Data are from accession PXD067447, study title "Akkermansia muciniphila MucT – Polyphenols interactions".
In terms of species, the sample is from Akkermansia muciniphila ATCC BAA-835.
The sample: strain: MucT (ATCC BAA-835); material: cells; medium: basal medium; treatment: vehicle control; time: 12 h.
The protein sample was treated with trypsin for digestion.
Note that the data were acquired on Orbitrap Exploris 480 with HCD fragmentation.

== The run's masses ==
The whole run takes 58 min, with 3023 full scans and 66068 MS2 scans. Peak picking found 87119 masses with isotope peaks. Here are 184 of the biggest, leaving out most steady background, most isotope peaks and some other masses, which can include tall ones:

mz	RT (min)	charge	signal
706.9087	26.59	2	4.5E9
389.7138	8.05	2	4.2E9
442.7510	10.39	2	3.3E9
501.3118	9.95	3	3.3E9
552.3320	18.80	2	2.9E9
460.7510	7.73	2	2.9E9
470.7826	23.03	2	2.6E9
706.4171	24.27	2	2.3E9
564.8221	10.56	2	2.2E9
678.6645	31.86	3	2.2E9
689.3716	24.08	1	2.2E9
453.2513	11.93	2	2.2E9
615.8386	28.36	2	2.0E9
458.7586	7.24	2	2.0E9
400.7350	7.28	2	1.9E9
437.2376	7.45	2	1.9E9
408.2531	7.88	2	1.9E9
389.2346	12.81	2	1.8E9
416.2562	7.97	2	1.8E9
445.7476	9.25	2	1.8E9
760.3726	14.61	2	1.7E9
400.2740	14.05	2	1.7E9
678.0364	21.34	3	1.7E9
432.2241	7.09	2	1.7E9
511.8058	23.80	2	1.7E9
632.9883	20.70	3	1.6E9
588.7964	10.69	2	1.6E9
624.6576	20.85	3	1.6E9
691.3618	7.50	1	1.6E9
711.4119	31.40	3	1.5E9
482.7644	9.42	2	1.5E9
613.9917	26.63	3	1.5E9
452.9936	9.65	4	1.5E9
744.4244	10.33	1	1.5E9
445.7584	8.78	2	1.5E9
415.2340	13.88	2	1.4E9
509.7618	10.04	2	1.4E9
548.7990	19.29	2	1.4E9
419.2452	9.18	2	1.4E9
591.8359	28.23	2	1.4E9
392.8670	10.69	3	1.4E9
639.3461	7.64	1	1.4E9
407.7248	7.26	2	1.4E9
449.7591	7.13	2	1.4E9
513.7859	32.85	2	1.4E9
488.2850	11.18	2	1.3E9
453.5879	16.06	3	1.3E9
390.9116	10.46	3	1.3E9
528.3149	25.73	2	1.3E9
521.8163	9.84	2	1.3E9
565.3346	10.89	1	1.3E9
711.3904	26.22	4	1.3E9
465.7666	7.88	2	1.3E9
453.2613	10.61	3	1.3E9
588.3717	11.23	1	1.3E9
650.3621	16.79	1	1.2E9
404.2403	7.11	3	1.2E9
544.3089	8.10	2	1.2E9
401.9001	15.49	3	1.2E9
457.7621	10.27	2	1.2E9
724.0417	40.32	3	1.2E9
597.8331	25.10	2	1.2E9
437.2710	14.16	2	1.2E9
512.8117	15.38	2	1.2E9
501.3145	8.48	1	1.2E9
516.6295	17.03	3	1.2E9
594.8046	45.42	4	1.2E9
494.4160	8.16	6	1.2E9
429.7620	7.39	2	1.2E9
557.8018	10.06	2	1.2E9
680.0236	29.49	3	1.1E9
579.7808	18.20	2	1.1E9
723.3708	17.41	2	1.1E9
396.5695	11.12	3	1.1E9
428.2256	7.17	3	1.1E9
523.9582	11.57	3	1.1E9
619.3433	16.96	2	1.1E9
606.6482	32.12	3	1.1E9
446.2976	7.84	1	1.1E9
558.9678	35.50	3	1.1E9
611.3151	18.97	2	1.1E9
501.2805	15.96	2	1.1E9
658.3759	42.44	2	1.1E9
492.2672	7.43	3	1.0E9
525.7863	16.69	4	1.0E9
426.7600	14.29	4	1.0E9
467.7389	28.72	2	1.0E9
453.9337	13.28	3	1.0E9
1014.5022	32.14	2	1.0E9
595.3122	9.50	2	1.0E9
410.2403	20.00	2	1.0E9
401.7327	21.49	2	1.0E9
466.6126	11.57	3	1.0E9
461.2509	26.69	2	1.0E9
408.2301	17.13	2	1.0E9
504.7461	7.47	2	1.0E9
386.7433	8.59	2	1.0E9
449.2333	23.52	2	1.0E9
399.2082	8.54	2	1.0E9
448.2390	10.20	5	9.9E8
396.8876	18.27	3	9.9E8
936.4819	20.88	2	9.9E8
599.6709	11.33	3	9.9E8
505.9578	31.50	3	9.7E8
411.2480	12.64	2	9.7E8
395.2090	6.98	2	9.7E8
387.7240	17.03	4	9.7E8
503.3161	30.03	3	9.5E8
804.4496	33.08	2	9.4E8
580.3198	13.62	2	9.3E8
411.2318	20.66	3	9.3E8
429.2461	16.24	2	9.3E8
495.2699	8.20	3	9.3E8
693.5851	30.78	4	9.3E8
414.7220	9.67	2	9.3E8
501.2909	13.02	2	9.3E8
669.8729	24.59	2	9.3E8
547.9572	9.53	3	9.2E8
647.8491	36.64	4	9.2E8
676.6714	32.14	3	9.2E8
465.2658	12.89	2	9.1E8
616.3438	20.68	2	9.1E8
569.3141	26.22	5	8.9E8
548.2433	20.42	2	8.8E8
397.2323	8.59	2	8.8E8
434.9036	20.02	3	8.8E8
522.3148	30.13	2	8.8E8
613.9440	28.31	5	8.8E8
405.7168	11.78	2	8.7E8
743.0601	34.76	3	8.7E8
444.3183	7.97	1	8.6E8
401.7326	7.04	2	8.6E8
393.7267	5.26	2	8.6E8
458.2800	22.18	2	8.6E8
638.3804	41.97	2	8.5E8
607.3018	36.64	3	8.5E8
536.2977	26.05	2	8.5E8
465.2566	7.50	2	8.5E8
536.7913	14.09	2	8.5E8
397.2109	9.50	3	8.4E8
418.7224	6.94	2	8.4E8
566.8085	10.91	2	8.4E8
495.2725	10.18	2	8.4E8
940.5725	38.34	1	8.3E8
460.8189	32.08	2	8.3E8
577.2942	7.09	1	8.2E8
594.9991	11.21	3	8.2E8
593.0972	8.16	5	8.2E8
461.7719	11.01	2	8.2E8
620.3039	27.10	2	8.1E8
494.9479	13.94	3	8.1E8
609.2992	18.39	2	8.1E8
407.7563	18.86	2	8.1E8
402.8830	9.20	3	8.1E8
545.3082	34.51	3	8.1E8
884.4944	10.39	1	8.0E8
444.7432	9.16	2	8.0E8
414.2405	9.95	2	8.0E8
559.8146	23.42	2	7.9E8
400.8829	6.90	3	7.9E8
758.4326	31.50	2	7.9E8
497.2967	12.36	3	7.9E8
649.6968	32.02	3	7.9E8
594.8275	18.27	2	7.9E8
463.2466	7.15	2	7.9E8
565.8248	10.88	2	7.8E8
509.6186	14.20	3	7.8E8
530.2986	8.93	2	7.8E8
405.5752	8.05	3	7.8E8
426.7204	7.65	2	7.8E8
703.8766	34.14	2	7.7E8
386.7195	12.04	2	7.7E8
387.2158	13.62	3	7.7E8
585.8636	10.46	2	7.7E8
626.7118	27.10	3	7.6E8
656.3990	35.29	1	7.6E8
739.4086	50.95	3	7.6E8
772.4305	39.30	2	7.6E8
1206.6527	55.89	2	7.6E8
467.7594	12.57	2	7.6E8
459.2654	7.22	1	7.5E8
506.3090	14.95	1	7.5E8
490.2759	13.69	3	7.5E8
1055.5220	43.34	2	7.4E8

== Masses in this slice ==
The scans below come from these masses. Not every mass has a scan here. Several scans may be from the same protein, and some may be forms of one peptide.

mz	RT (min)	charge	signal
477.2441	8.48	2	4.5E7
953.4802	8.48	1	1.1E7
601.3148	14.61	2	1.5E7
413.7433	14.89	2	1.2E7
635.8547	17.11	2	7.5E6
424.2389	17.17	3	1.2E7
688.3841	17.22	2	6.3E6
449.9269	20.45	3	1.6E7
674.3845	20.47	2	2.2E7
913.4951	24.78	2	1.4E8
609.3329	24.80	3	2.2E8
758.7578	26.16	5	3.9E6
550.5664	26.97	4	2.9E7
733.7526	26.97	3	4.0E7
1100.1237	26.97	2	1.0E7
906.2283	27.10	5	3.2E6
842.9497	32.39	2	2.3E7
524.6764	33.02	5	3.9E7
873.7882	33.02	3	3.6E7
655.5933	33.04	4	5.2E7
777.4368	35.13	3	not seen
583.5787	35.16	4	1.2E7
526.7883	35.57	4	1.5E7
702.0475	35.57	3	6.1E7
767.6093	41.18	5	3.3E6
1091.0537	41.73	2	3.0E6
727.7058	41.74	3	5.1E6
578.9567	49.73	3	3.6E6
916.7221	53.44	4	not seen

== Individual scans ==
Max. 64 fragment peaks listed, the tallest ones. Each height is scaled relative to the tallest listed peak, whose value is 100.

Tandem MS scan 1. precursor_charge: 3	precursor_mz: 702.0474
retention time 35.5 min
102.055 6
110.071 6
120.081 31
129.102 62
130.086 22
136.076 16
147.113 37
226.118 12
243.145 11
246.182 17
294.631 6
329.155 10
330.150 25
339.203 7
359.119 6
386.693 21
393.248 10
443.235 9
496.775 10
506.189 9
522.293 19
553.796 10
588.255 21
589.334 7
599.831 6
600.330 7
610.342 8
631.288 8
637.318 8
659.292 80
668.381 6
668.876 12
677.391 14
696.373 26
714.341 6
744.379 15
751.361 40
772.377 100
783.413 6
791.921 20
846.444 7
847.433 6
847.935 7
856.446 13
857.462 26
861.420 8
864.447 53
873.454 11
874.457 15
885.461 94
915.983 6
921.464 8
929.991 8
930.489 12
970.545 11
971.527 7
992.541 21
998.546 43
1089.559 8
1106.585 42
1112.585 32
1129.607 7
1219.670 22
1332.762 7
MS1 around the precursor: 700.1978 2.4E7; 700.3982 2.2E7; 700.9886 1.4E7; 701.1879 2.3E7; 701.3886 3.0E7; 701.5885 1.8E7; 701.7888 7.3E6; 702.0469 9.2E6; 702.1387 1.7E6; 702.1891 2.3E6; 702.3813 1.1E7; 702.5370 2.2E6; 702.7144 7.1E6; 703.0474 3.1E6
Explained peaks: 147.113 -> y_1 +K; 246.182 -> y_2 +V; 393.248 -> y_3 +F; 522.293 -> y_4 +E; 637.318 -> y_5 +D; 751.361 -> y_6 +N; 864.447 -> y_7 +I; 992.541 -> y_8 +K; 496.775 -> y_8 2+; 1106.585 -> y_9 +N; 553.796 -> y_9 2+; 1219.670 -> y_10 +L; 610.342 -> y_10 2+; 1332.762 -> y_11 +L; 329.155 -> b_3 +RGD; 588.255 -> b_5 +MQ; 294.631 -> b_5 2+; 659.292 -> b_6 +A; 330.150 -> b_6 2+; 772.377 -> b_7 +L; 386.693 -> b_7 2+; 885.461 -> b_8 +L; 443.235 -> b_8 2+; 998.546 -> b_9 +L; 1112.585 -> b_10 +N; 677.391 -> b_12 2+ +KI; 791.921 -> b_14 2+ +ND; 856.446 -> b_15 2+ +E; 129.102 -> y_1-H2O; 130.086 -> y_1-NH3; 846.444 -> y_7-H2O; 1089.559 -> y_9-NH3; 668.381 -> b_12-H2O 2+; 668.876 -> b_12-NH3 2+; 783.413 -> b_14-NH3 2+; 847.935 -> b_15-NH3 2+; 921.464 -> b_16-NH3 2+; 744.379 -> a_7; 857.462 -> a_8; 970.545 -> a_9; 696.373 -> precursor-NH3 3+; 243.145 -> NK internal; 359.119 -> NDE internal; 506.189 -> NDEF internal; 102.055 -> immonium E; 120.081 -> immonium F
First choice: RGDMQALLLNKINDEFVK
Reliability: 99%
Source protein: Hyalurononglucosaminidase (Amuc_0052, B2ULA9)

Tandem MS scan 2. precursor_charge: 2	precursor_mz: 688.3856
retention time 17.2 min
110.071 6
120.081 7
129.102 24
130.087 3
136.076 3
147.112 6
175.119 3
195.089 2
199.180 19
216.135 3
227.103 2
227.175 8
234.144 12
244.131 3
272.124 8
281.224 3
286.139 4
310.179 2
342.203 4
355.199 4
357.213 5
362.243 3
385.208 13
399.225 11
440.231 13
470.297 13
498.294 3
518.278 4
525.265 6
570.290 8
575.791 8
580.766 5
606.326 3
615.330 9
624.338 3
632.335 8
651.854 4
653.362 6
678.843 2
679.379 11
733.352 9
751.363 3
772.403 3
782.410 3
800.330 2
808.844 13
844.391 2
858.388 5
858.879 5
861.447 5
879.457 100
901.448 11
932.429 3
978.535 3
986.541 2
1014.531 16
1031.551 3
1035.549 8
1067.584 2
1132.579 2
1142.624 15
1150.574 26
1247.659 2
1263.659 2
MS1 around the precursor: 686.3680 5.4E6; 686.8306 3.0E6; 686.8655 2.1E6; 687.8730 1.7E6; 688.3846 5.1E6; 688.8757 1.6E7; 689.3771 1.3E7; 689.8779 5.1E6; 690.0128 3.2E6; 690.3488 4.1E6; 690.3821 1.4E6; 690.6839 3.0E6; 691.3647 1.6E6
Explained peaks: 147.112 -> y_1 +K; 310.179 -> y_2 +Y; 525.265 -> y_5 +SGA; 653.362 -> y_6 +K; 782.410 -> y_7 +E; 879.457 -> y_8 +P; 440.231 -> y_8 2+; 978.535 -> y_9 +V; 1035.549 -> y_10 +G; 518.278 -> y_10 2+; 227.175 -> b_2 +LL; 615.330 -> b_12 2+; 129.102 -> y_1-H2O; 130.087 -> y_1-NH3; 861.447 -> y_8-H2O; 606.326 -> b_12-H2O 2+; 199.180 -> a_2; 679.379 -> precursor-H2O 2+; 216.135 -> KS internal; 227.103 -> PE internal; 355.199 -> PEK internal; 570.290 -> PEKSGA internal; 136.076 -> immonium Y
First choice: LLNGVPEKSGAYK
Reliability: 99%
Source protein: a variant or close relative of Hyalurononglucosaminidase (Amuc_0052, B2ULA9)

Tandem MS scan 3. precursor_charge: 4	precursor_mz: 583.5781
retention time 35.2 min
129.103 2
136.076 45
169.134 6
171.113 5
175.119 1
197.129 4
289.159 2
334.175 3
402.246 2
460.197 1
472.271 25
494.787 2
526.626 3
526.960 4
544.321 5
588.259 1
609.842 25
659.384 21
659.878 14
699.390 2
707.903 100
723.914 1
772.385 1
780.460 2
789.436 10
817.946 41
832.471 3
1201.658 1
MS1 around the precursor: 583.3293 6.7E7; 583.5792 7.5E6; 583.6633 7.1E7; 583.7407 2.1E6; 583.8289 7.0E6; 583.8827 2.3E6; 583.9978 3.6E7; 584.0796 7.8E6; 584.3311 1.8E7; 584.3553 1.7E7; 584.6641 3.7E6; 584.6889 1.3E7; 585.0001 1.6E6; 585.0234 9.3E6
Compared with scan 1, this peptide measures about 227.16 Da heavier. Shared peaks include scan 1's b_5 and b_7. Shifted by that mass, divided by the ion's charge: that scan's y_10 2+ to 723.914 (y_12 2+ here).
Explained peaks: 723.914 -> y_12 2+; 780.460 -> y_13 2+ +L; 460.197 -> b_4; 588.259 -> b_5 +Q; 772.385 -> b_7 +AL; 129.103 -> y_1-H2O
First choice: RGDMQALLLNKINDEFVKVK
Reliability: 60%
Source protein: Hyalurononglucosaminidase (Amuc_0052, B2ULA9), if the peptide is right

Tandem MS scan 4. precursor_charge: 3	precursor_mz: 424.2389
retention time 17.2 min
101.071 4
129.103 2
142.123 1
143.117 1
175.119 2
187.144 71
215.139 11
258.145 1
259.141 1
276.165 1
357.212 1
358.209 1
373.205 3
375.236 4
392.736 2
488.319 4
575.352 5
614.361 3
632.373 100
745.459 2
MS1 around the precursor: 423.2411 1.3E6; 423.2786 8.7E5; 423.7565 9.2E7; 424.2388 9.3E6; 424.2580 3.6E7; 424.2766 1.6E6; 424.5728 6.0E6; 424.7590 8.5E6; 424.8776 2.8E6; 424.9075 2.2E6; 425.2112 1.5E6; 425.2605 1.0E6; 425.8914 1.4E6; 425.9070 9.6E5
Explained peaks: 373.205 -> y_3 +PEK; 129.103 -> y_1-H2O; 258.145 -> y_2-H2O; 101.071 -> a_2
First choice: AGGSKLLDGVPEK
Reliability: 60%
Source protein: Hyalurononglucosaminidase (Amuc_0052, B2ULA9), if the peptide is right
Likely interfering peptide: TIGSIVTR, charge 2, m/z 423.76; its peaks: 175.119 -> y_1; 215.139 -> b_2; 276.165 -> y_2; 375.236 -> y_3; 488.319 -> y_4; 575.352 -> y_5; 632.373 -> y_6; 745.459 -> y_7

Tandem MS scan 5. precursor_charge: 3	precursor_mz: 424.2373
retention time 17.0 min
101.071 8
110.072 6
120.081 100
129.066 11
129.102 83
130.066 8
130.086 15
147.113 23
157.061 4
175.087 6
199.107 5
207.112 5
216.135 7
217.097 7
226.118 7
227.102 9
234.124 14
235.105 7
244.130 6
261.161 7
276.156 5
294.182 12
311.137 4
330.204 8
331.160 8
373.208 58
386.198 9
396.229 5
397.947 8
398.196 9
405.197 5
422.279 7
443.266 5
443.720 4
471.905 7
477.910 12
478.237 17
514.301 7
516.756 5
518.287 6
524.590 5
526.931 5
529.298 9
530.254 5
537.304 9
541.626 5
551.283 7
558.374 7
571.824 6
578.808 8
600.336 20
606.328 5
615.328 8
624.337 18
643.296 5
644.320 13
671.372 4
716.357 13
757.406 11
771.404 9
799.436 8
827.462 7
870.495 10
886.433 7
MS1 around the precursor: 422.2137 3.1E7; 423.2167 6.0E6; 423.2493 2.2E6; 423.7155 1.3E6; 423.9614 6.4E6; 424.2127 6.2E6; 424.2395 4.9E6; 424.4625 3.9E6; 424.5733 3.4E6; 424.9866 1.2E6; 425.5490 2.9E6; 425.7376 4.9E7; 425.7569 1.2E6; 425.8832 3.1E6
Explained peaks: 147.113 -> y_1 +K; 276.156 -> y_2 +E; 373.208 -> y_3 +P; 529.298 -> y_5 +GV; 644.320 -> y_6 +D; 757.406 -> y_7 +L; 870.495 -> y_8 +L; 571.824 -> y_11 2+ +GSK; 600.336 -> y_12 2+ +G; 129.066 -> b_2 +AG; 514.301 -> b_6; 799.436 -> b_9 +LDG; 129.102 -> y_1-H2O; 130.086 -> y_1-NH3; 130.066 -> y_2-NH3 2+; 101.071 -> a_2
First choice: AGGSKLLDGVPEK
Reliability: 99%
Source protein: Hyalurononglucosaminidase (Amuc_0052, B2ULA9)
Likely interfering peptide: NFSDKSKDFSDKFK, charge 4, m/z 423.96; its peaks: 294.182 -> y_2; 422.279 -> y_3; 537.304 -> y_4; 624.337 -> y_5; 771.404 -> y_6; 886.433 -> y_7

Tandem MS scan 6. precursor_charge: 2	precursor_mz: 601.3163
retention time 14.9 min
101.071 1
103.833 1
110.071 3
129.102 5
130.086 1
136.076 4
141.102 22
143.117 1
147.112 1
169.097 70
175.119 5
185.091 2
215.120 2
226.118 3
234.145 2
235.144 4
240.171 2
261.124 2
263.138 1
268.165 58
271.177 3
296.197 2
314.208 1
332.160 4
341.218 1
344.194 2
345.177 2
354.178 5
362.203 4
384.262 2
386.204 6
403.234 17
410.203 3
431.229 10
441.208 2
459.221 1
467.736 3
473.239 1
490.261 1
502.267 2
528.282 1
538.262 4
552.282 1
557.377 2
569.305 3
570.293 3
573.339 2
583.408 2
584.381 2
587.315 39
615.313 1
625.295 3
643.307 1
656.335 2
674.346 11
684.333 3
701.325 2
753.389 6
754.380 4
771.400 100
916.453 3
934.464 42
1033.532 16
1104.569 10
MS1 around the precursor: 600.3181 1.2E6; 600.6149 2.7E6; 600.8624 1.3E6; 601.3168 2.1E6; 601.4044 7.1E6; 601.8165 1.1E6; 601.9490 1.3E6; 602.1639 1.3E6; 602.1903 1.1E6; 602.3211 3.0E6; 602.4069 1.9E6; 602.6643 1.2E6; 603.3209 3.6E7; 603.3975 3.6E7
Explained peaks: 147.112 -> y_1 +K; 234.145 -> y_2 +S; 362.203 -> y_3 +Q; 490.261 -> y_4 +Q; 587.315 -> y_5 +P; 674.346 -> y_6 +S; 771.400 -> y_7 +P; 386.204 -> y_7 2+; 934.464 -> y_8 +Y; 467.736 -> y_8 2+; 1033.532 -> y_9 +V; 1104.569 -> y_10 +A; 169.097 -> b_2 +PA; 268.165 -> b_3 +V; 431.229 -> b_4 +Y; 528.282 -> b_5 +P; 615.313 -> b_6 +S; 129.102 -> y_1-H2O; 130.086 -> y_1-NH3; 344.194 -> y_3-H2O; 345.177 -> y_3-NH3; 473.239 -> y_4-NH3; 569.305 -> y_5-H2O; 570.293 -> y_5-NH3; 656.335 -> y_6-H2O; 753.389 -> y_7-H2O; 754.380 -> y_7-NH3; 916.453 -> y_8-H2O; 459.221 -> y_8-NH3 2+; 141.102 -> a_2; 240.171 -> a_3; 403.234 -> a_4; 185.091 -> PS internal; 226.118 -> PQ internal; 235.144 -> VY-CO internal; 261.124 -> YP internal; 263.138 -> VY internal; 354.178 -> PQQ internal; 410.203 -> PSPQ internal; 441.208 -> SPQQ internal; 538.262 -> PSPQQ internal; 625.295 -> PSPQQS internal; 101.071 -> immonium Q; 136.076 -> immonium Y
First choice: PAVYPSPQQSK
Reliability: 99%
Source protein: Hyalurononglucosaminidase (Amuc_0052, B2ULA9)

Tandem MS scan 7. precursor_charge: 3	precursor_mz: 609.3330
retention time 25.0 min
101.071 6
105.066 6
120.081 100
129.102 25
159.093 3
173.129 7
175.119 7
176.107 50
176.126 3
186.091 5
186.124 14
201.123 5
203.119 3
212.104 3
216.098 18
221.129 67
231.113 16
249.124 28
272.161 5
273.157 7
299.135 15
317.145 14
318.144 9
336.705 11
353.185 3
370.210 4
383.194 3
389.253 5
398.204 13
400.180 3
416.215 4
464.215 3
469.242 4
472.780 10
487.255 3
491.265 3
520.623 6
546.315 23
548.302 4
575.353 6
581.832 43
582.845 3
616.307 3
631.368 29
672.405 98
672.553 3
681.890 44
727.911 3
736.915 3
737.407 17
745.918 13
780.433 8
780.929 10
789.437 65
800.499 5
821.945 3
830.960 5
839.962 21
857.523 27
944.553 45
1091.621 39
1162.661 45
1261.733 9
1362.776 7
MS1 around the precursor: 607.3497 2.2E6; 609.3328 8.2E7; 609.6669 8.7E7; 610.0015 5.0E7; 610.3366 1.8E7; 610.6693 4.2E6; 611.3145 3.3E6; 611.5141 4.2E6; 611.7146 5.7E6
Explained peaks: 175.119 -> y_1 +R; 389.253 -> y_3 +TI; 575.353 -> y_5 +SV; 672.405 -> y_6 +P; 336.705 -> y_6 2+; 800.499 -> y_7 +K; 857.523 -> y_8 +G; 944.553 -> y_9 +S; 472.780 -> y_9 2+; 1091.621 -> y_10 +F; 546.315 -> y_10 2+; 1162.661 -> y_11 +A; 581.832 -> y_11 2+; 1261.733 -> y_12 +V; 631.368 -> y_12 2+; 1362.776 -> y_13 +T; 681.890 -> y_13 2+; 745.918 -> y_14 2+ +Q; 789.437 -> y_15 2+ +S; 839.962 -> y_16 2+ +T; 249.124 -> b_2 +FT; 464.215 -> b_4 +SQ; 186.124 -> y_3-H2O 2+; 736.915 -> y_14-H2O 2+; 737.407 -> y_14-NH3 2+; 780.433 -> y_15-H2O 2+; 780.929 -> y_15-NH3 2+; 830.960 -> y_16-H2O 2+; 231.113 -> b_2-H2O; 318.144 -> b_3-H2O; 221.129 -> a_2; 173.129 -> TV-CO internal; 201.123 -> TV internal; 216.098 -> SQ internal; 272.161 -> TVA internal; 273.157 -> SGK internal; 299.135 -> TSQ-H2O internal; 317.145 -> TSQ internal; 370.210 -> SGKP internal; 416.215 -> SQTV internal; 101.071 -> immonium Q; 120.081 -> immonium F
First choice: FTSQTVAFSGKPSVTIR
Reliability: 99%
Source protein: Hyalurononglucosaminidase (Amuc_0052, B2ULA9)

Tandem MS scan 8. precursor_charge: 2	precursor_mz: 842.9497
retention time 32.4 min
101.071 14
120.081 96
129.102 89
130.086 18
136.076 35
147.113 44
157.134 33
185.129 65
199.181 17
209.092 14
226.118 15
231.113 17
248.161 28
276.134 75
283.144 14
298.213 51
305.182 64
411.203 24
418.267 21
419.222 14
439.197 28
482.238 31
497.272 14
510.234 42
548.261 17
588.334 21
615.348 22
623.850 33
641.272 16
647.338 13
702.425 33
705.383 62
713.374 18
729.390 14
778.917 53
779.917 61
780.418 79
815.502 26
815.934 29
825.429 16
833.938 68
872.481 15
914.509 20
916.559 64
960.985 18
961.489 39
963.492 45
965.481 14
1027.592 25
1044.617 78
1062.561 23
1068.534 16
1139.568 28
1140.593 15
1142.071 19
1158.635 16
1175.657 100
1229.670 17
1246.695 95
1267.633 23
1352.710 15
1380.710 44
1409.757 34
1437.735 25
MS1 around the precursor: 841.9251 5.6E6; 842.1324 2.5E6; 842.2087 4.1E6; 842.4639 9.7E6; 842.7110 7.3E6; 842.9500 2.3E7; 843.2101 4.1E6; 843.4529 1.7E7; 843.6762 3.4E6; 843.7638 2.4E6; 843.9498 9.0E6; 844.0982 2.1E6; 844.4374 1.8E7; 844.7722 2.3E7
Explained peaks: 147.113 -> y_1 +K; 248.161 -> y_2 +T; 305.182 -> y_3 +G; 418.267 -> y_4 +L; 702.425 -> y_6 +RQ; 916.559 -> y_8 +TL; 1044.617 -> y_9 +Q; 1175.657 -> y_10 +M; 588.334 -> y_10 2+; 1246.695 -> y_11 +A; 623.850 -> y_11 2+; 1409.757 -> y_12 +Y; 705.383 -> y_12 2+; 778.917 -> y_13 2+ +F; 276.134 -> b_3 +GAF; 439.197 -> b_4 +Y; 510.234 -> b_5 +A; 641.272 -> b_6 +M; 1139.568 -> b_10; 1267.633 -> b_11 +Q; 1380.710 -> b_12 +L; 1437.735 -> b_13 +G; 129.102 -> y_1-H2O; 130.086 -> y_1-NH3; 1027.592 -> y_9-NH3; 1158.635 -> y_10-NH3; 1229.670 -> y_11-NH3; 101.071 -> a_2; 411.203 -> a_4; 482.238 -> a_5; 1352.710 -> a_12; 833.938 -> precursor-H2O 2+; 120.081 -> immonium F; 136.076 -> immonium Y
First choice: GAFYAMQTLRQLGTK
Reliability: 99%
Source protein: Hyalurononglucosaminidase (Amuc_0052, B2ULA9)
Likely interfering peptide: IALIEYKDGEKSYILAPTGLQVGMKVESGQK, charge 4, m/z 842.20; its peaks: 185.129 -> b_2; 298.213 -> b_3; 419.222 -> y_4; 647.338 -> y_6; 963.492 -> y_9; 1062.561 -> y_10

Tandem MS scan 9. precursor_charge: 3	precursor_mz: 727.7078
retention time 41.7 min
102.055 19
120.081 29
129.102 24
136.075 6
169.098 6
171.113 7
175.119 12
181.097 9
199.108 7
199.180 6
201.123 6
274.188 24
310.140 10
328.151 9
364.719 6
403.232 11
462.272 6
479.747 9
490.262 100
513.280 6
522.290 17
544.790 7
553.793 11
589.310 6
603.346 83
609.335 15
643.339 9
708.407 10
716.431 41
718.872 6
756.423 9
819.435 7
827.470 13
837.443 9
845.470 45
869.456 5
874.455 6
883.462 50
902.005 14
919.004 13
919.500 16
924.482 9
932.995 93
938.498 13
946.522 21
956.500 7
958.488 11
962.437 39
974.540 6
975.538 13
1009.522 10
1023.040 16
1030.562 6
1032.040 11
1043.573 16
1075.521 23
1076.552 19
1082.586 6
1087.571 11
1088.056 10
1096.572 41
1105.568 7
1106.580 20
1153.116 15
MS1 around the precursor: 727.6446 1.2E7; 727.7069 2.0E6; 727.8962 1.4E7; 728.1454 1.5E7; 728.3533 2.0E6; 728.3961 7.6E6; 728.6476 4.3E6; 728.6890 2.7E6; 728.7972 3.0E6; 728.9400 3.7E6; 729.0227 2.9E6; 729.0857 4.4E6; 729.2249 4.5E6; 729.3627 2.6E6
Explained peaks: 175.119 -> y_1 +R; 462.272 -> y_4 +SVT; 609.335 -> y_5 +F; 708.407 -> y_6 +V; 837.443 -> y_7 +E; 938.498 -> y_8 +T; 1009.522 -> y_9 +A; 1106.580 -> y_10 +P; 553.793 -> y_10 2+; 924.482 -> y_16 2+; 490.262 -> b_3 +FWR; 962.437 -> b_7; 1075.521 -> b_8 +I; 819.435 -> y_7-H2O; 544.790 -> y_10-H2O 2+; 102.055 -> immonium E; 120.081 -> immonium F
First choice: FWRDLEDIPATEVFSVTR
Reliability: 99%
Source protein: 2-succinyl-5-enolpyruvyl-6-hydroxy-3-cyclohexene-1-carboxylate synthase (menD, B2UPN5)
Likely interfering peptide: KAKDAELSDFIYRVEVPTELISEVR, charge 4, m/z 727.64; its peaks: 274.188 -> y_2; 403.232 -> y_3; 603.346 -> y_5; 643.339 -> b_6; 716.431 -> y_6; 756.423 -> b_7; 845.470 -> y_7; 946.522 -> y_8; 958.488 -> b_9; 1043.573 -> y_9

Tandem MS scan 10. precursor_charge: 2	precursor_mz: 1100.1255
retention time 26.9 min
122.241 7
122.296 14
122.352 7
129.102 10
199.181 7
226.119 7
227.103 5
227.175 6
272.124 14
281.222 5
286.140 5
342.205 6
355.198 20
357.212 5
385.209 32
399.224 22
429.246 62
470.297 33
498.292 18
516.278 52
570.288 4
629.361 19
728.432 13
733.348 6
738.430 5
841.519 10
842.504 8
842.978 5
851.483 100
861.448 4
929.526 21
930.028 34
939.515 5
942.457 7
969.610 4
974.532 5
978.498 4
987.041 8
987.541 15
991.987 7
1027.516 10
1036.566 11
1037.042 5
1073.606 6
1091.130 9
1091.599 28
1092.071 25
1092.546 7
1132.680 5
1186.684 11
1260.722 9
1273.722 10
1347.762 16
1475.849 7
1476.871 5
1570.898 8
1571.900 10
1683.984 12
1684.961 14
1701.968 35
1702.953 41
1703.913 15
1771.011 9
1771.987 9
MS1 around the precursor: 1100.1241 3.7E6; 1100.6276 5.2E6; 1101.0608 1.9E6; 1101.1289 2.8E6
Explained peaks: 429.246 -> y_4; 516.278 -> y_5 +S; 629.361 -> y_6 +I; 728.432 -> y_7 +V; 841.519 -> y_8 +L; 969.610 -> y_9 +K; 1132.680 -> y_10 +Y; 1260.722 -> y_12 +GA; 1347.762 -> y_13 +S; 1475.849 -> y_14 +K; 738.430 -> y_14 2+; 1701.968 -> y_16 +PE; 851.483 -> y_16 2+; 929.526 -> y_18 2+ +GV; 987.041 -> y_19 2+ +D; 227.175 -> b_2 +LL; 342.205 -> b_3 +D; 399.224 -> b_4 +G; 498.292 -> b_5 +V; 939.515 -> b_9; 1570.898 -> b_15; 1683.984 -> b_16 +I; 1771.011 -> b_17 +S; 129.102 -> y_1-H2O; 1186.684 -> y_11-NH3; 842.978 -> y_16-NH3 2+; 199.181 -> a_2; 470.297 -> a_5; 1091.130 -> precursor-H2O 2+; 1091.599 -> precursor-NH3 2+; 226.119 -> PQ internal; 227.103 -> PE internal; 272.124 -> DGV internal; 286.140 -> LDG internal; 355.198 -> PEK internal; 385.209 -> LDGV internal; 570.288 -> PEKSGA internal; 930.028 -> y_18 2+ isotope; 987.541 -> y_19 2+ isotope; 1571.900 -> b_15 isotope
First choice: LLDGVPEKSGAYKLVISPQGK
Reliability: 99%
Source protein: Hyalurononglucosaminidase (Amuc_0052, B2ULA9)

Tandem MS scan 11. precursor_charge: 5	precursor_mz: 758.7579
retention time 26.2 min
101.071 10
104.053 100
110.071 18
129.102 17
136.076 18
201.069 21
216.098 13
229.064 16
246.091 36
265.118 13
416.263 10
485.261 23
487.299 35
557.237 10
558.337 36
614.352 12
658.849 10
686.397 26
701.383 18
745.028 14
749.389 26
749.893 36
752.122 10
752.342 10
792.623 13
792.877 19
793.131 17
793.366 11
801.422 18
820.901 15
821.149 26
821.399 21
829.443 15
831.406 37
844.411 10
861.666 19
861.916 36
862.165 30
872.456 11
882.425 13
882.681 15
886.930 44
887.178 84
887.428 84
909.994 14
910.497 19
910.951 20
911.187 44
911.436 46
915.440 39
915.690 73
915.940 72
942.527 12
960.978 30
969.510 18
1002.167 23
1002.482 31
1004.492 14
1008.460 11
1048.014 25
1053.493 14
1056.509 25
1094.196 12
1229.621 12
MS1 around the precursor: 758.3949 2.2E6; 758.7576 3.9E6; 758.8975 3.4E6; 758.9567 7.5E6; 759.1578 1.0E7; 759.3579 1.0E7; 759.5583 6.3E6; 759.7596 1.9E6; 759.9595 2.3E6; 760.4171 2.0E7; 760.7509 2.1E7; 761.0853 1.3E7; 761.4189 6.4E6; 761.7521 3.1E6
Explained peaks: 416.263 -> y_3 +QIR; 487.299 -> y_4 +A; 558.337 -> y_5 +A; 686.397 -> y_6 +Q; 801.422 -> y_7 +D; 872.456 -> y_8 +A; 969.510 -> y_9 +P; 485.261 -> y_9 2+; 1229.621 -> y_11 +PY; 960.978 -> y_16 2+; 1004.492 -> y_17 2+ +S; 1048.014 -> y_18 2+ +S; 831.406 -> y_21 3+ +PYH; 1056.509 -> y_27 3+; 1094.196 -> y_28 3+ +I; 246.091 -> b_2 +MN; 229.064 -> b_2-NH3; 101.071 -> immonium Q; 104.053 -> immonium M; 110.071 -> immonium H; 136.076 -> immonium Y
First choice: MNTYIYGPKDDPYHSSPHWRDPYPADQAAQIR
Reliability: 90%
Source protein: Hyalurononglucosaminidase (Amuc_0052, B2ULA9)

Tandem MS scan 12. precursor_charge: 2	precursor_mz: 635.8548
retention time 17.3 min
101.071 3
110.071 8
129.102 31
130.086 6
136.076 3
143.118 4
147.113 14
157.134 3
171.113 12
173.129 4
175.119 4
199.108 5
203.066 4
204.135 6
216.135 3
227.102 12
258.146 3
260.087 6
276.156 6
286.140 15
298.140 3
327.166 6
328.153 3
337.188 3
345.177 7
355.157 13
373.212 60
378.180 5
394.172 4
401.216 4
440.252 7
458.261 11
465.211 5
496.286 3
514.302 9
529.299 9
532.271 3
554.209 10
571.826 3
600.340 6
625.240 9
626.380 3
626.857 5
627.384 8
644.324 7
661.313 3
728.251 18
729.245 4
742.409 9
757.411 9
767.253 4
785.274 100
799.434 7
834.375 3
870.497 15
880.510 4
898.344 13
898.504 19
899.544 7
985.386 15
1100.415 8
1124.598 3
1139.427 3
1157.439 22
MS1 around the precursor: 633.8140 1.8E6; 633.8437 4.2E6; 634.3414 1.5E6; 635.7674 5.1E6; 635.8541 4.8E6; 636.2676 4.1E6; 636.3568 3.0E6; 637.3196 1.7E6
Same neutral mass as scan 5, at another charge and at about the same time. The peaks in common include that scan's y_2, y_3, y_5, y_6, y_7, y_8, y_11 2+ and y_12 2+.
Explained peaks: 147.113 -> y_1 +K; 276.156 -> y_2 +E; 373.212 -> y_3 +P; 529.299 -> y_5 +GV; 644.324 -> y_6 +D; 757.411 -> y_7 +L; 870.497 -> y_8 +L; 571.826 -> y_11 2+ +GSK; 600.340 -> y_12 2+ +G; 401.216 -> b_5; 514.302 -> b_6 +L; 627.384 -> b_7 +L; 742.409 -> b_8 +D; 799.434 -> b_9 +G; 898.504 -> b_10 +V; 1124.598 -> b_12 +PE; 129.102 -> y_1-H2O; 130.086 -> y_1-NH3; 258.146 -> y_2-H2O; 496.286 -> b_6-H2O; 101.071 -> a_2; 626.857 -> precursor-H2O 2+; 286.140 -> LDG internal
First choice: AGGSKLLDGVPEK
Reliability: 99%
Source protein: Hyalurononglucosaminidase (Amuc_0052, B2ULA9)

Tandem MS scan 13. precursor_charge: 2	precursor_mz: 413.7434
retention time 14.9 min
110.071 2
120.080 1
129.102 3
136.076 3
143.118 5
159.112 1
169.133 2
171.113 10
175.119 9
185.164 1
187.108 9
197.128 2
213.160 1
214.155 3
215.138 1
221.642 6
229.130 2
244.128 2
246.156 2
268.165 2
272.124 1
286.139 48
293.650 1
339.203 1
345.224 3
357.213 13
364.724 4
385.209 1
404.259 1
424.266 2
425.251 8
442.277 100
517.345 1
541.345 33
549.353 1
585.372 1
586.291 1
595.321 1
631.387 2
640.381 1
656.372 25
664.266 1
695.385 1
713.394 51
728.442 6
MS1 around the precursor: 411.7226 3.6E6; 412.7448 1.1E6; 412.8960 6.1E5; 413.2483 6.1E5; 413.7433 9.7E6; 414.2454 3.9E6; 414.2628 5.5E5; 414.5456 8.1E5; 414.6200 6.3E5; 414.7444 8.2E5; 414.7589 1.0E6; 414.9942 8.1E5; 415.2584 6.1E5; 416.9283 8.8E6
Explained peaks: 175.119 -> y_1 +R; 246.156 -> y_2 +A; 345.224 -> y_3 +V; 442.277 -> y_4 +P; 221.642 -> y_4 2+; 541.345 -> y_5 +V; 656.372 -> y_6 +D; 713.394 -> y_7 +G; 171.113 -> b_2 +LG; 286.139 -> b_3 +D; 385.209 -> b_4 +V; 229.130 -> y_2-NH3; 424.266 -> y_4-H2O; 425.251 -> y_4-NH3; 695.385 -> y_7-H2O; 143.118 -> a_2; 357.213 -> a_4; 169.133 -> VP-CO internal; 197.128 -> VP internal; 268.165 -> PVA internal; 272.124 -> GDV internal
First choice: LGDVPVAR
Reliability: 70%
Competing matches: IGDVPVAR [25%]
Source protein: 2-succinyl-5-enolpyruvyl-6-hydroxy-3-cyclohexene-1-carboxylate synthase (menD, B2UPN5)

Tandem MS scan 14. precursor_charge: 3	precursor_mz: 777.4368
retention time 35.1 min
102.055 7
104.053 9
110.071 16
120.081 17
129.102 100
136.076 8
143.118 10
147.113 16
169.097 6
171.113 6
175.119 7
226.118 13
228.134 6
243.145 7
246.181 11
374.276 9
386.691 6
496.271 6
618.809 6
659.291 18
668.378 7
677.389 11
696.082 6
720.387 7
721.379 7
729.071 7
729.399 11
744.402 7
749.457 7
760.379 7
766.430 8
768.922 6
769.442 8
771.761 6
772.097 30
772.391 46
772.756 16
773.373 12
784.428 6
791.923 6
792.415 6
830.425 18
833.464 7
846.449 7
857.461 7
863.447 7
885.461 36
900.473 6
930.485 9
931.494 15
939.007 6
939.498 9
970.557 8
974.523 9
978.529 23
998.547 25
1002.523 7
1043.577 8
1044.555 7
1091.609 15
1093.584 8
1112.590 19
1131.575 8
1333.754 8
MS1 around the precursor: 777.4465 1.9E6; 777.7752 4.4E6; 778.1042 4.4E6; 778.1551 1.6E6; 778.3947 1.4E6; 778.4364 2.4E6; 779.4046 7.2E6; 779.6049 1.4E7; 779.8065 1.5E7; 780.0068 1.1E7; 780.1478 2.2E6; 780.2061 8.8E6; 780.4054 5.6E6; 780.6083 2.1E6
Explained peaks: 147.113 -> y_1 +K; 246.181 -> y_2 +V; 374.276 -> y_3 +K; 749.457 -> y_6 +EFV; 659.291 -> b_6; 386.691 -> b_7 2+ +L; 885.461 -> b_8 +L; 998.547 -> b_9 +L; 1112.590 -> b_10 +N; 677.389 -> b_12 2+ +KI; 129.102 -> y_1-H2O; 668.378 -> b_12-H2O 2+; 857.461 -> a_8; 970.557 -> a_9; 771.761 -> precursor-NH3 3+; 102.055 -> immonium E; 104.053 -> immonium M; 120.081 -> immonium F
First choice: RGDMQALLLNKINNEFVKVK
Reliability: 99%
Source protein: a variant or close relative of Hyalurononglucosaminidase (Amuc_0052, B2ULA9)

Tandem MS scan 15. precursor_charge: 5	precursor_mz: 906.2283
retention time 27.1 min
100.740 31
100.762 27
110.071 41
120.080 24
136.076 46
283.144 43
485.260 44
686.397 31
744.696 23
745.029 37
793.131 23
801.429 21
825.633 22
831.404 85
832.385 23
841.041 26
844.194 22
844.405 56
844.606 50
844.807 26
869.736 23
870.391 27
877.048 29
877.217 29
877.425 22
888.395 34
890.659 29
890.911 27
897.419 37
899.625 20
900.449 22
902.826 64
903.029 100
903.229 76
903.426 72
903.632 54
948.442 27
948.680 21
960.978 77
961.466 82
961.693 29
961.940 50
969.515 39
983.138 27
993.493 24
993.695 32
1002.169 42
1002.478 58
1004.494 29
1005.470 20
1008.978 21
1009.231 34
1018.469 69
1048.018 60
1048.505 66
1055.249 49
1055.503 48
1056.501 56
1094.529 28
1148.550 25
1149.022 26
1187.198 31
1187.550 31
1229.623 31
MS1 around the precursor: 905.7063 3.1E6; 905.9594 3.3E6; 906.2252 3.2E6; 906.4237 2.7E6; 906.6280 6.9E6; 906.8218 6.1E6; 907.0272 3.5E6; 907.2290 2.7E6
Relative to scan 11, the neutral mass is about 737.35 Da heavier. The peaks in common include scan 11's y_9, y_9 2+, y_11, y_16 2+, y_17 2+, y_18 2+, y_21 3+ and y_27 3+.
Explained peaks: 686.397 -> y_6; 801.429 -> y_7 +D; 969.515 -> y_9 +PA; 485.260 -> y_9 2+; 1229.623 -> y_11 +PY; 960.978 -> y_16 2+; 1004.494 -> y_17 2+ +S; 1048.018 -> y_18 2+ +S; 744.696 -> y_19 3+ +H; 831.404 -> y_21 3+ +PY; 983.138 -> y_25 3+; 1056.501 -> y_27 3+ +YG; 1148.550 -> y_29 3+ +YI; 903.426 -> b_15 2+; 1018.469 -> b_17 2+ +DD; 869.736 -> b_22 3+; 283.144 -> a_2; 902.826 -> precursor-NH3 5+; 110.071 -> immonium H; 120.080 -> immonium F; 136.076 -> immonium Y; 745.029 -> y_19 3+ isotope; 903.029 -> precursor-NH3 5+ isotope; 903.229 -> precursor-NH3 5+ 2nd isotope
First choice: FYGQNKMNTYIYGPKDDPYHSSPHWRDPYPADQAAQIR
Reliability: 90%
Source protein: Hyalurononglucosaminidase (Amuc_0052, B2ULA9)

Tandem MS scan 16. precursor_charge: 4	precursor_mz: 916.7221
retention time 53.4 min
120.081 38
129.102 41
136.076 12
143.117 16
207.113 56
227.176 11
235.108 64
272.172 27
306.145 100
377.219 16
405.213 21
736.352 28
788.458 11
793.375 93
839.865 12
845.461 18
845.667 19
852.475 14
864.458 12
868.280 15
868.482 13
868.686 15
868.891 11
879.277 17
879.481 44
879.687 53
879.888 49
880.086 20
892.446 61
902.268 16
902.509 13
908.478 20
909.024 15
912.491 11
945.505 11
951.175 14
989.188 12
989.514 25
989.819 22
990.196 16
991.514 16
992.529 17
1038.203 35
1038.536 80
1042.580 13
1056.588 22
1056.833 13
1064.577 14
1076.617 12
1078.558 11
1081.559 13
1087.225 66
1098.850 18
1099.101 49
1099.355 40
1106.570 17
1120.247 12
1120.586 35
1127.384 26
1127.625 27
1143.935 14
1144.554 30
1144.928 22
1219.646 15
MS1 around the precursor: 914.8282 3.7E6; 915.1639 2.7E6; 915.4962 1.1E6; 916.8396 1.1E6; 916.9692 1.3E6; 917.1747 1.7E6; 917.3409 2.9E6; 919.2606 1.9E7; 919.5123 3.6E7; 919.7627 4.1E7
Against scan 1, this peptide measures about 1559.74 Da heavier. The peaks in common include scan 1's y_7, y_8, y_9 and y_10.
Explained peaks: 864.458 -> y_7; 992.529 -> y_8 +K; 1106.570 -> y_9 +N; 1219.646 -> y_10 +L; 912.491 -> y_24 3+; 989.188 -> y_26 3+ +DD; 1038.203 -> y_27 3+ +F; 1087.225 -> y_28 3+ +F; 1120.247 -> y_29 3+ +V; 1143.935 -> y_30 3+ +A; 235.108 -> b_2 +SF; 306.145 -> b_3 +A; 405.213 -> b_4 +V; 129.102 -> y_1-H2O; 879.481 -> y_15-H2O 2+; 207.113 -> a_2; 377.219 -> a_4; 120.081 -> immonium F; 989.514 -> y_26 3+ isotope; 1038.536 -> y_27 3+ isotope; 1120.586 -> y_29 3+ isotope
First choice: SFAVFFDDIFGEGKRGDMQALLLNKINDEFVK
Reliability: 90%
Source protein: Hyalurononglucosaminidase (Amuc_0052, B2ULA9)

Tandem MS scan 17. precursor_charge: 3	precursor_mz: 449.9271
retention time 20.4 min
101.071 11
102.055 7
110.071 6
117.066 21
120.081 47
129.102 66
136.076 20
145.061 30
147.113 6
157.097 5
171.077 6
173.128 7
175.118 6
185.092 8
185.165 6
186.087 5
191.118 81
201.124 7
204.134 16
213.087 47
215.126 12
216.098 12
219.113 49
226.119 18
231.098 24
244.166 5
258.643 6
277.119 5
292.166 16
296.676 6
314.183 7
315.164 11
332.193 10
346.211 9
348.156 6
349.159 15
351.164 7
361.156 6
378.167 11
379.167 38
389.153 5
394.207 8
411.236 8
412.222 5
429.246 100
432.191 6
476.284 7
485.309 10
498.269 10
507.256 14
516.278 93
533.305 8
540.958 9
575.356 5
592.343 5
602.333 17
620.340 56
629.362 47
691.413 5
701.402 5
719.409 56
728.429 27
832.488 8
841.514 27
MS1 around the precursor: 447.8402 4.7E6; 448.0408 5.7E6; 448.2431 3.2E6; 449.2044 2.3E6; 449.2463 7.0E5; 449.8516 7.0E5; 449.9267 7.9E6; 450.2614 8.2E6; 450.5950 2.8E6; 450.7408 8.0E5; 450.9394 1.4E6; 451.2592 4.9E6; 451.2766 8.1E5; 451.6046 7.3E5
Compared with scan 10, the neutral mass is about 851.48 Da lighter. Recurring here: that scan's y_4, y_5, y_6, y_7 and y_8. Moved by the same mass: scan 10's b_15 to 719.409 (b_7 here), b_16 to 832.488 (b_8 here).
Explained peaks: 147.113 -> y_1 +K; 204.134 -> y_2 +G; 332.193 -> y_3 +Q; 429.246 -> y_4 +P; 215.126 -> y_4 2+; 516.278 -> y_5 +S; 258.643 -> y_5 2+; 629.362 -> y_6 +I; 728.429 -> y_7 +V; 841.514 -> y_8 +L; 485.309 -> y_9 2+ +K; 145.061 -> b_2 +SG; 216.098 -> b_3 +A; 507.256 -> b_5 +YK; 620.340 -> b_6 +L; 719.409 -> b_7 +V; 832.488 -> b_8 +I; 129.102 -> y_1-H2O; 314.183 -> y_3-H2O; 315.164 -> y_3-NH3; 411.236 -> y_4-H2O; 412.222 -> y_4-NH3; 498.269 -> y_5-H2O; 602.333 -> b_6-H2O; 701.402 -> b_7-H2O; 117.066 -> a_2; 592.343 -> a_6; 691.413 -> a_7; 157.097 -> SP-CO internal; 173.128 -> IS-CO internal; 185.092 -> SP internal; 186.087 -> QG internal; 201.124 -> IS internal; 226.119 -> PQ internal; 292.166 -> YK internal; 476.284 -> AYKL internal; 101.071 -> immonium Q; 136.076 -> immonium Y
First choice: SGAYKLVISPQGK
Reliability: 99%
Source protein: Hyalurononglucosaminidase (Amuc_0052, B2ULA9)

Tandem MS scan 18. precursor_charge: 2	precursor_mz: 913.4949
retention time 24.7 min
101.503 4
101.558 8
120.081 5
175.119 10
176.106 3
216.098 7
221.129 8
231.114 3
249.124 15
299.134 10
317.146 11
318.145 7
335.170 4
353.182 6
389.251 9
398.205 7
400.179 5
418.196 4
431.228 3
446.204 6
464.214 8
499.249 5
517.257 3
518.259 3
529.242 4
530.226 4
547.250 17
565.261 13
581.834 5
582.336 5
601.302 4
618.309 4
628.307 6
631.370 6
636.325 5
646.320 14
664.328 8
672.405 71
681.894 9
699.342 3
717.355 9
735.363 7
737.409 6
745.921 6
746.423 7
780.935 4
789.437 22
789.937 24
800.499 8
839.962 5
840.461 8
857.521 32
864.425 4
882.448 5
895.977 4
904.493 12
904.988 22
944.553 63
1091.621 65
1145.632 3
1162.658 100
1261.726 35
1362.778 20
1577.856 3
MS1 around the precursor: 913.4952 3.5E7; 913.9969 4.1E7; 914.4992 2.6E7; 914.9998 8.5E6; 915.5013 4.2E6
The same neutral mass as scan 7, in a different charge state and at about the same time. The peaks in common include scan 7's y_11 2+, y_12, y_12 2+, y_13, y_13 2+, y_14 2+, y_15 2+ and y_16 2+.
Explained peaks: 175.119 -> y_1 +R; 389.251 -> y_3 +TI; 672.405 -> y_6 +PSV; 800.499 -> y_7 +K; 857.521 -> y_8 +G; 944.553 -> y_9 +S; 1091.621 -> y_10 +F; 1162.658 -> y_11 +A; 581.834 -> y_11 2+; 1261.726 -> y_12 +V; 631.370 -> y_12 2+; 1362.778 -> y_13 +T; 681.894 -> y_13 2+; 745.921 -> y_14 2+ +Q; 1577.856 -> y_15 +S; 789.437 -> y_15 2+; 839.962 -> y_16 2+ +T; 249.124 -> b_2 +FT; 464.214 -> b_4 +SQ; 565.261 -> b_5 +T; 664.328 -> b_6 +V; 735.363 -> b_7 +A; 1145.632 -> y_11-NH3; 737.409 -> y_14-NH3 2+; 231.114 -> b_2-H2O; 318.145 -> b_3-H2O; 446.204 -> b_4-H2O; 547.250 -> b_5-H2O; 646.320 -> b_6-H2O; 717.355 -> b_7-H2O; 864.425 -> b_8-H2O; 221.129 -> a_2; 904.493 -> precursor-H2O 2+; 904.988 -> precursor-NH3 2+; 216.098 -> SQ internal; 299.134 -> TSQ-H2O internal; 317.146 -> TSQ internal; 418.196 -> TSQT internal; 120.081 -> immonium F; 582.336 -> y_11 2+ isotope; 746.423 -> y_14 2+ isotope; 789.937 -> y_15 2+ isotope; 840.461 -> y_16 2+ isotope
First choice: FTSQTVAFSGKPSVTIR
Reliability: 99%
Source protein: Hyalurononglucosaminidase (Amuc_0052, B2ULA9)

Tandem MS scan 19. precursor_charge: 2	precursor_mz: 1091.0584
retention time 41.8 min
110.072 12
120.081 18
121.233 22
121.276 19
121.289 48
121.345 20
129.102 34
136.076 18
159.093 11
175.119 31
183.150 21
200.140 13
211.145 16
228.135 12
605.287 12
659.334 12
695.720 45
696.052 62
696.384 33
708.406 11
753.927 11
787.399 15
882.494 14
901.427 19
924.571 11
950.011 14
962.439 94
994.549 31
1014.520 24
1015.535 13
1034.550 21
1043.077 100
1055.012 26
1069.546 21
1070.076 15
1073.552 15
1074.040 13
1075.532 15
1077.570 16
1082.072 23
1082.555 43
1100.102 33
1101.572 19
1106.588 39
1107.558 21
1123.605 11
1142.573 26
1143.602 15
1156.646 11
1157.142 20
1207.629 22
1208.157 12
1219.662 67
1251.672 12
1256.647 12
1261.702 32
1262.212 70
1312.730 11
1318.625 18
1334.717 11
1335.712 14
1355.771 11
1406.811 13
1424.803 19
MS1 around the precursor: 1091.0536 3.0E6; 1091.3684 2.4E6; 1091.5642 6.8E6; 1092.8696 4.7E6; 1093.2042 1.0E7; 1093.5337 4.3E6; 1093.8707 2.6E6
The same neutral mass as scan 9, at another charge and at about the same time. Recurring here: scan 9's b_7, b_8, y_1, y_6 and y_10.
Explained peaks: 175.119 -> y_1 +R; 708.406 -> y_6; 1106.588 -> y_10; 1219.662 -> y_11 +I; 1334.717 -> y_12 +D; 605.287 -> b_4; 962.439 -> b_7 +LED; 1075.532 -> b_8 +I; 659.334 -> y_12-NH3 2+; 1082.555 -> precursor-NH3 2+; 120.081 -> immonium F; 159.093 -> immonium W; 1335.712 -> y_12 isotope
First choice: FWRDLEDIPATEVFSVTR
Reliability: 90%
Source protein: 2-succinyl-5-enolpyruvyl-6-hydroxy-3-cyclohexene-1-carboxylate synthase (menD, B2UPN5)

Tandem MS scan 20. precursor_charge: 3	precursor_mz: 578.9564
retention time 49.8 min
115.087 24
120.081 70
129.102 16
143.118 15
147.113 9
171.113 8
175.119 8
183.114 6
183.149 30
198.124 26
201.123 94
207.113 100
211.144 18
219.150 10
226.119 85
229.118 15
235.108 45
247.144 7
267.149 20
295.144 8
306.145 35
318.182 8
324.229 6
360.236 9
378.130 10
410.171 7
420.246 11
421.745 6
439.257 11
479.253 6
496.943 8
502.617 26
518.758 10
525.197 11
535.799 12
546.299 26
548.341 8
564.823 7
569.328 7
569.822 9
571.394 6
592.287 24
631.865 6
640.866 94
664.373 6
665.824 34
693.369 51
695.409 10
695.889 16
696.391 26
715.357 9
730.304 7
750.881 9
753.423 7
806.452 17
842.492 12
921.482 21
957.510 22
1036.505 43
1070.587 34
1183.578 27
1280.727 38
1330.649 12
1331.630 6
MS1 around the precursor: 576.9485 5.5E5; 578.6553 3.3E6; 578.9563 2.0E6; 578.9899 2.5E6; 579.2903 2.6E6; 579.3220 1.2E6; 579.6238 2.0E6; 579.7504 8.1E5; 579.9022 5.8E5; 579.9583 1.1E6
Explained peaks: 175.119 -> y_1 +R; 360.236 -> y_3 +GK; 546.299 -> y_5 +GE; 693.369 -> y_6 +F; 806.452 -> y_7 +I; 921.482 -> y_8 +D; 1036.505 -> y_9 +D; 518.758 -> y_9 2+; 1183.578 -> y_10 +F; 592.287 -> y_10 2+; 1330.649 -> y_11 +F; 665.824 -> y_11 2+; 715.357 -> y_12 2+ +V; 750.881 -> y_13 2+ +A; 235.108 -> b_2 +SF; 306.145 -> b_3 +A; 207.113 -> a_2; 318.182 -> FAV internal; 378.130 -> FDD internal; 410.171 -> FFD internal; 525.197 -> FFDD internal; 120.081 -> immonium F
First choice: SFAVFFDDIFGEGKR
Reliability: 99%
Source protein: Hyalurononglucosaminidase (Amuc_0052, B2ULA9)
Likely interfering peptide: DLPQPILDFFKTATK, charge 3, m/z 578.66; its peaks: 147.113 -> y_1; 229.118 -> b_2; 420.246 -> y_4; 548.341 -> y_5; 695.409 -> y_6; 957.510 -> y_8; 1070.587 -> y_9; 1280.727 -> y_11

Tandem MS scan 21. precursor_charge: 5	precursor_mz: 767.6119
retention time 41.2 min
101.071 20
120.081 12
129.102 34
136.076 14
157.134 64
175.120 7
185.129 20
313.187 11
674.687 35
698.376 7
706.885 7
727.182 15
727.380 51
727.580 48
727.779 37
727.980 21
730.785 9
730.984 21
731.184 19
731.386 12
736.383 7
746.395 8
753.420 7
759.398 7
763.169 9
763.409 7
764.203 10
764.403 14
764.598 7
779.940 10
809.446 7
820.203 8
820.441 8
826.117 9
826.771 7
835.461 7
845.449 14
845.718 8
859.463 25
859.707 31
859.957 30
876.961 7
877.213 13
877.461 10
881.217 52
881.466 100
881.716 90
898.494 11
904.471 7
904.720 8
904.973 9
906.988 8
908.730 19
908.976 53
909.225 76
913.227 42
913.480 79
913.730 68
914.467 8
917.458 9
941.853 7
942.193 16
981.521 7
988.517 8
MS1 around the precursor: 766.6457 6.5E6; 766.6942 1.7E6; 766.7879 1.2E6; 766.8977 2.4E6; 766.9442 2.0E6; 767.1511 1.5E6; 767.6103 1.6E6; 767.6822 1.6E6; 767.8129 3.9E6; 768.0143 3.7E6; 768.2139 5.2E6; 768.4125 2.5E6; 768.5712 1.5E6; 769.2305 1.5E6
Explained peaks: nothing assigned
First choice: no peptide assigned

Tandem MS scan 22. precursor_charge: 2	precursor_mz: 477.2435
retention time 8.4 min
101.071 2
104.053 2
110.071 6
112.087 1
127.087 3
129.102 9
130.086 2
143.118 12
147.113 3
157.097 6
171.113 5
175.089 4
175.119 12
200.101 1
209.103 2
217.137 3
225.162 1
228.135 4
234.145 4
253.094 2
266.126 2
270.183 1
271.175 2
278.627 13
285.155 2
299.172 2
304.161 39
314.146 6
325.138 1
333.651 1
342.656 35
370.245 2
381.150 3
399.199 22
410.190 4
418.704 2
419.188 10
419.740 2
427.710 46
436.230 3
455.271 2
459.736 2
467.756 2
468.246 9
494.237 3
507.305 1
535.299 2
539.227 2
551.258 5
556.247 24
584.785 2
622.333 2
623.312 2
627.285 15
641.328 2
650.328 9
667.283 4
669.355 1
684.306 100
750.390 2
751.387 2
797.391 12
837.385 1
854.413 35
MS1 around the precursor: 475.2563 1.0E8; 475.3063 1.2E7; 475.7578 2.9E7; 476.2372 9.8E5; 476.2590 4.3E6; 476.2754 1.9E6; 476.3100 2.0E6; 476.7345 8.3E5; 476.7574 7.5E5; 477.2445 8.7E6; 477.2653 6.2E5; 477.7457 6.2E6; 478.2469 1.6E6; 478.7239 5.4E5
Explained peaks: 175.119 -> y_1 +R; 304.161 -> y_2 +E; 419.188 -> y_3 +D; 556.247 -> y_4 +H; 278.627 -> y_4 2+; 627.285 -> y_5 +A; 314.146 -> y_5 2+; 684.306 -> y_6 +G; 342.656 -> y_6 2+; 797.391 -> y_7 +I; 399.199 -> y_7 2+; 854.413 -> y_8 +G; 427.710 -> y_8 2+; 157.097 -> b_2 +VG; 270.183 -> b_3 +I; 535.299 -> b_6 +GAH; 650.328 -> b_7 +D; 667.283 -> y_6-NH3; 333.651 -> y_6-H2O 2+; 837.385 -> y_8-NH3; 418.704 -> y_8-H2O 2+; 129.102 -> a_2; 507.305 -> a_6; 622.333 -> a_7; 143.118 -> GI-CO internal; 171.113 -> GI internal; 209.103 -> AH internal; 228.135 -> GIG internal; 253.094 -> HD internal; 266.126 -> GAH internal; 299.172 -> GIGA internal; 381.150 -> GAHD internal; 110.071 -> immonium H; 112.087 -> immonium R-NH3
First choice: VGIGAHDER
Reliability: 99%
Source protein: Hyalurononglucosaminidase (Amuc_0052, B2ULA9)

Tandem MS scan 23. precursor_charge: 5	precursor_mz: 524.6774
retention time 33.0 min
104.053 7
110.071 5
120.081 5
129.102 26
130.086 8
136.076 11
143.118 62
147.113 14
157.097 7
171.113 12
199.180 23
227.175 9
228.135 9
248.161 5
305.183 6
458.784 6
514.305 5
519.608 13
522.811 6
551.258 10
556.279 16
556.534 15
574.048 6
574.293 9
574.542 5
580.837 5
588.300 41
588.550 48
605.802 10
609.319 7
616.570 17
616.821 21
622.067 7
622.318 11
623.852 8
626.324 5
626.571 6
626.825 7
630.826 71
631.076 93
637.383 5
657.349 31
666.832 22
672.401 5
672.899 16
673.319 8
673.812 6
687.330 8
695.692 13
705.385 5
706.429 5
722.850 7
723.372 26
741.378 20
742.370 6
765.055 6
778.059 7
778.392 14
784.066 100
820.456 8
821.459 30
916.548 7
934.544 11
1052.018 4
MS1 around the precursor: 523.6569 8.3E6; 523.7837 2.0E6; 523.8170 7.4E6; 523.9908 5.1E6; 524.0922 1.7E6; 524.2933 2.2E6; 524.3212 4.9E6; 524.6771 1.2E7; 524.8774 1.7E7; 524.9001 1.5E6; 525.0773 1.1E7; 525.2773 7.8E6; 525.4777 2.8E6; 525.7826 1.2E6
Compared with scan 8, this peptide measures about 934.47 Da heavier. The peaks in common include that scan's y_1, y_2, y_3, y_11 2+ and y_12 2+.
Explained peaks: 147.113 -> y_1 +K; 248.161 -> y_2 +T; 305.183 -> y_3 +G; 458.784 -> y_8 2+; 522.811 -> y_9 2+ +Q; 623.852 -> y_11 2+ +AM; 705.385 -> y_12 2+ +Y; 657.349 -> y_17 3+; 695.692 -> y_18 3+ +D; 741.378 -> y_19 3+ +H; 765.055 -> y_20 3+ +A; 784.066 -> y_21 3+ +G; 157.097 -> b_2 +VG; 605.802 -> b_12 2+; 687.330 -> b_13 2+ +Y; 722.850 -> b_14 2+ +A; 130.086 -> y_1-NH3; 514.305 -> y_9-NH3 2+; 129.102 -> a_2; 228.135 -> GIG internal; 104.053 -> immonium M; 110.071 -> immonium H; 120.081 -> immonium F; 136.076 -> immonium Y
First choice: VGIGAHDERGAFYAMQTLRQLGTK
Reliability: 99%
Source protein: Hyalurononglucosaminidase (Amuc_0052, B2ULA9)

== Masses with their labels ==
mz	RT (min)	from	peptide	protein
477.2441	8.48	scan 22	VGIGAHDER	Hyalurononglucosaminidase (B2ULA9)
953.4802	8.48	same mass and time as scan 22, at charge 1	VGIGAHDER	Hyalurononglucosaminidase (B2ULA9)
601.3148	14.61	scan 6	PAVYPSPQQSK	Hyalurononglucosaminidase (B2ULA9)
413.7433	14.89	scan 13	LGDVPVAR (I or L uncertain)	menD
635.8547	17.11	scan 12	AGGSKLLDGVPEK	Hyalurononglucosaminidase (B2ULA9)
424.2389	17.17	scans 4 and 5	AGGSKLLDGVPEK	Hyalurononglucosaminidase (B2ULA9)
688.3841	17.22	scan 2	LLNGVPEKSGAYK	a variant or close relative of Hyalurononglucosaminidase (B2ULA9)
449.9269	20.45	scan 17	SGAYKLVISPQGK	Hyalurononglucosaminidase (B2ULA9)
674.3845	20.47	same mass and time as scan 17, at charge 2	SGAYKLVISPQGK	Hyalurononglucosaminidase (B2ULA9)
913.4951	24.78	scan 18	FTSQTVAFSGKPSVTIR	Hyalurononglucosaminidase (B2ULA9)
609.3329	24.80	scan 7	FTSQTVAFSGKPSVTIR	Hyalurononglucosaminidase (B2ULA9)
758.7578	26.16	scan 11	MNTYIYGPKDDPYHSSPHWRDPYPADQAAQIR	Hyalurononglucosaminidase (B2ULA9)
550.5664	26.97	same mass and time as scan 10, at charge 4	LLDGVPEKSGAYKLVISPQGK	Hyalurononglucosaminidase (B2ULA9)
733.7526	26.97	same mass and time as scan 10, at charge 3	LLDGVPEKSGAYKLVISPQGK	Hyalurononglucosaminidase (B2ULA9)
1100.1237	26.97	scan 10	LLDGVPEKSGAYKLVISPQGK	Hyalurononglucosaminidase (B2ULA9)
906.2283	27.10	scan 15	FYGQNKMNTYIYGPKDDPYHSSPHWRDPYPADQAAQIR	Hyalurononglucosaminidase (B2ULA9)
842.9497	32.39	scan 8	GAFYAMQTLRQLGTK	Hyalurononglucosaminidase (B2ULA9)
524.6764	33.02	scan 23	VGIGAHDERGAFYAMQTLRQLGTK	Hyalurononglucosaminidase (B2ULA9)
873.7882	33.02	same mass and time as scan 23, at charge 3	VGIGAHDERGAFYAMQTLRQLGTK	Hyalurononglucosaminidase (B2ULA9)
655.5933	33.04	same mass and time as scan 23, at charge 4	VGIGAHDERGAFYAMQTLRQLGTK	Hyalurononglucosaminidase (B2ULA9)
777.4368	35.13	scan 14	RGDMQALLLNKINNEFVKVK	a variant or close relative of Hyalurononglucosaminidase (B2ULA9)
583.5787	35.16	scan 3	RGDMQALLLNKINDEFVKVK (uncertain)	Hyalurononglucosaminidase (B2ULA9), if the peptide is right
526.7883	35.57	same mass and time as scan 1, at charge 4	RGDMQALLLNKINDEFVK	Hyalurononglucosaminidase (B2ULA9)
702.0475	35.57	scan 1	RGDMQALLLNKINDEFVK	Hyalurononglucosaminidase (B2ULA9)
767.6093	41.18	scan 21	not assigned	-
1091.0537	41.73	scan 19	FWRDLEDIPATEVFSVTR	menD
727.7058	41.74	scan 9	FWRDLEDIPATEVFSVTR	menD
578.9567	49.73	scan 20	SFAVFFDDIFGEGKR	Hyalurononglucosaminidase (B2ULA9)
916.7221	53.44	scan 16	SFAVFFDDIFGEGKRGDMQALLLNKINDEFVK	Hyalurononglucosaminidase (B2ULA9)

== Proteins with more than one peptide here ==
- Scans 1, 2, 5, 6, 7, 8, 10, 11, 12, 14, 15, 16, 17, 18, 20, 22 and 23: 15 peptides of Hyalurononglucosaminidase (Amuc_0052, B2ULA9) or of its close relatives. Scans 3 and 4 may belong here too.
- Scans 9, 13 and 19: 2 peptides of 2-succinyl-5-enolpyruvyl-6-hydroxy-3-cyclohexene-1-carboxylate synthase (menD, B2UPN5). These scans cover residues 263-288 of its 533 residues.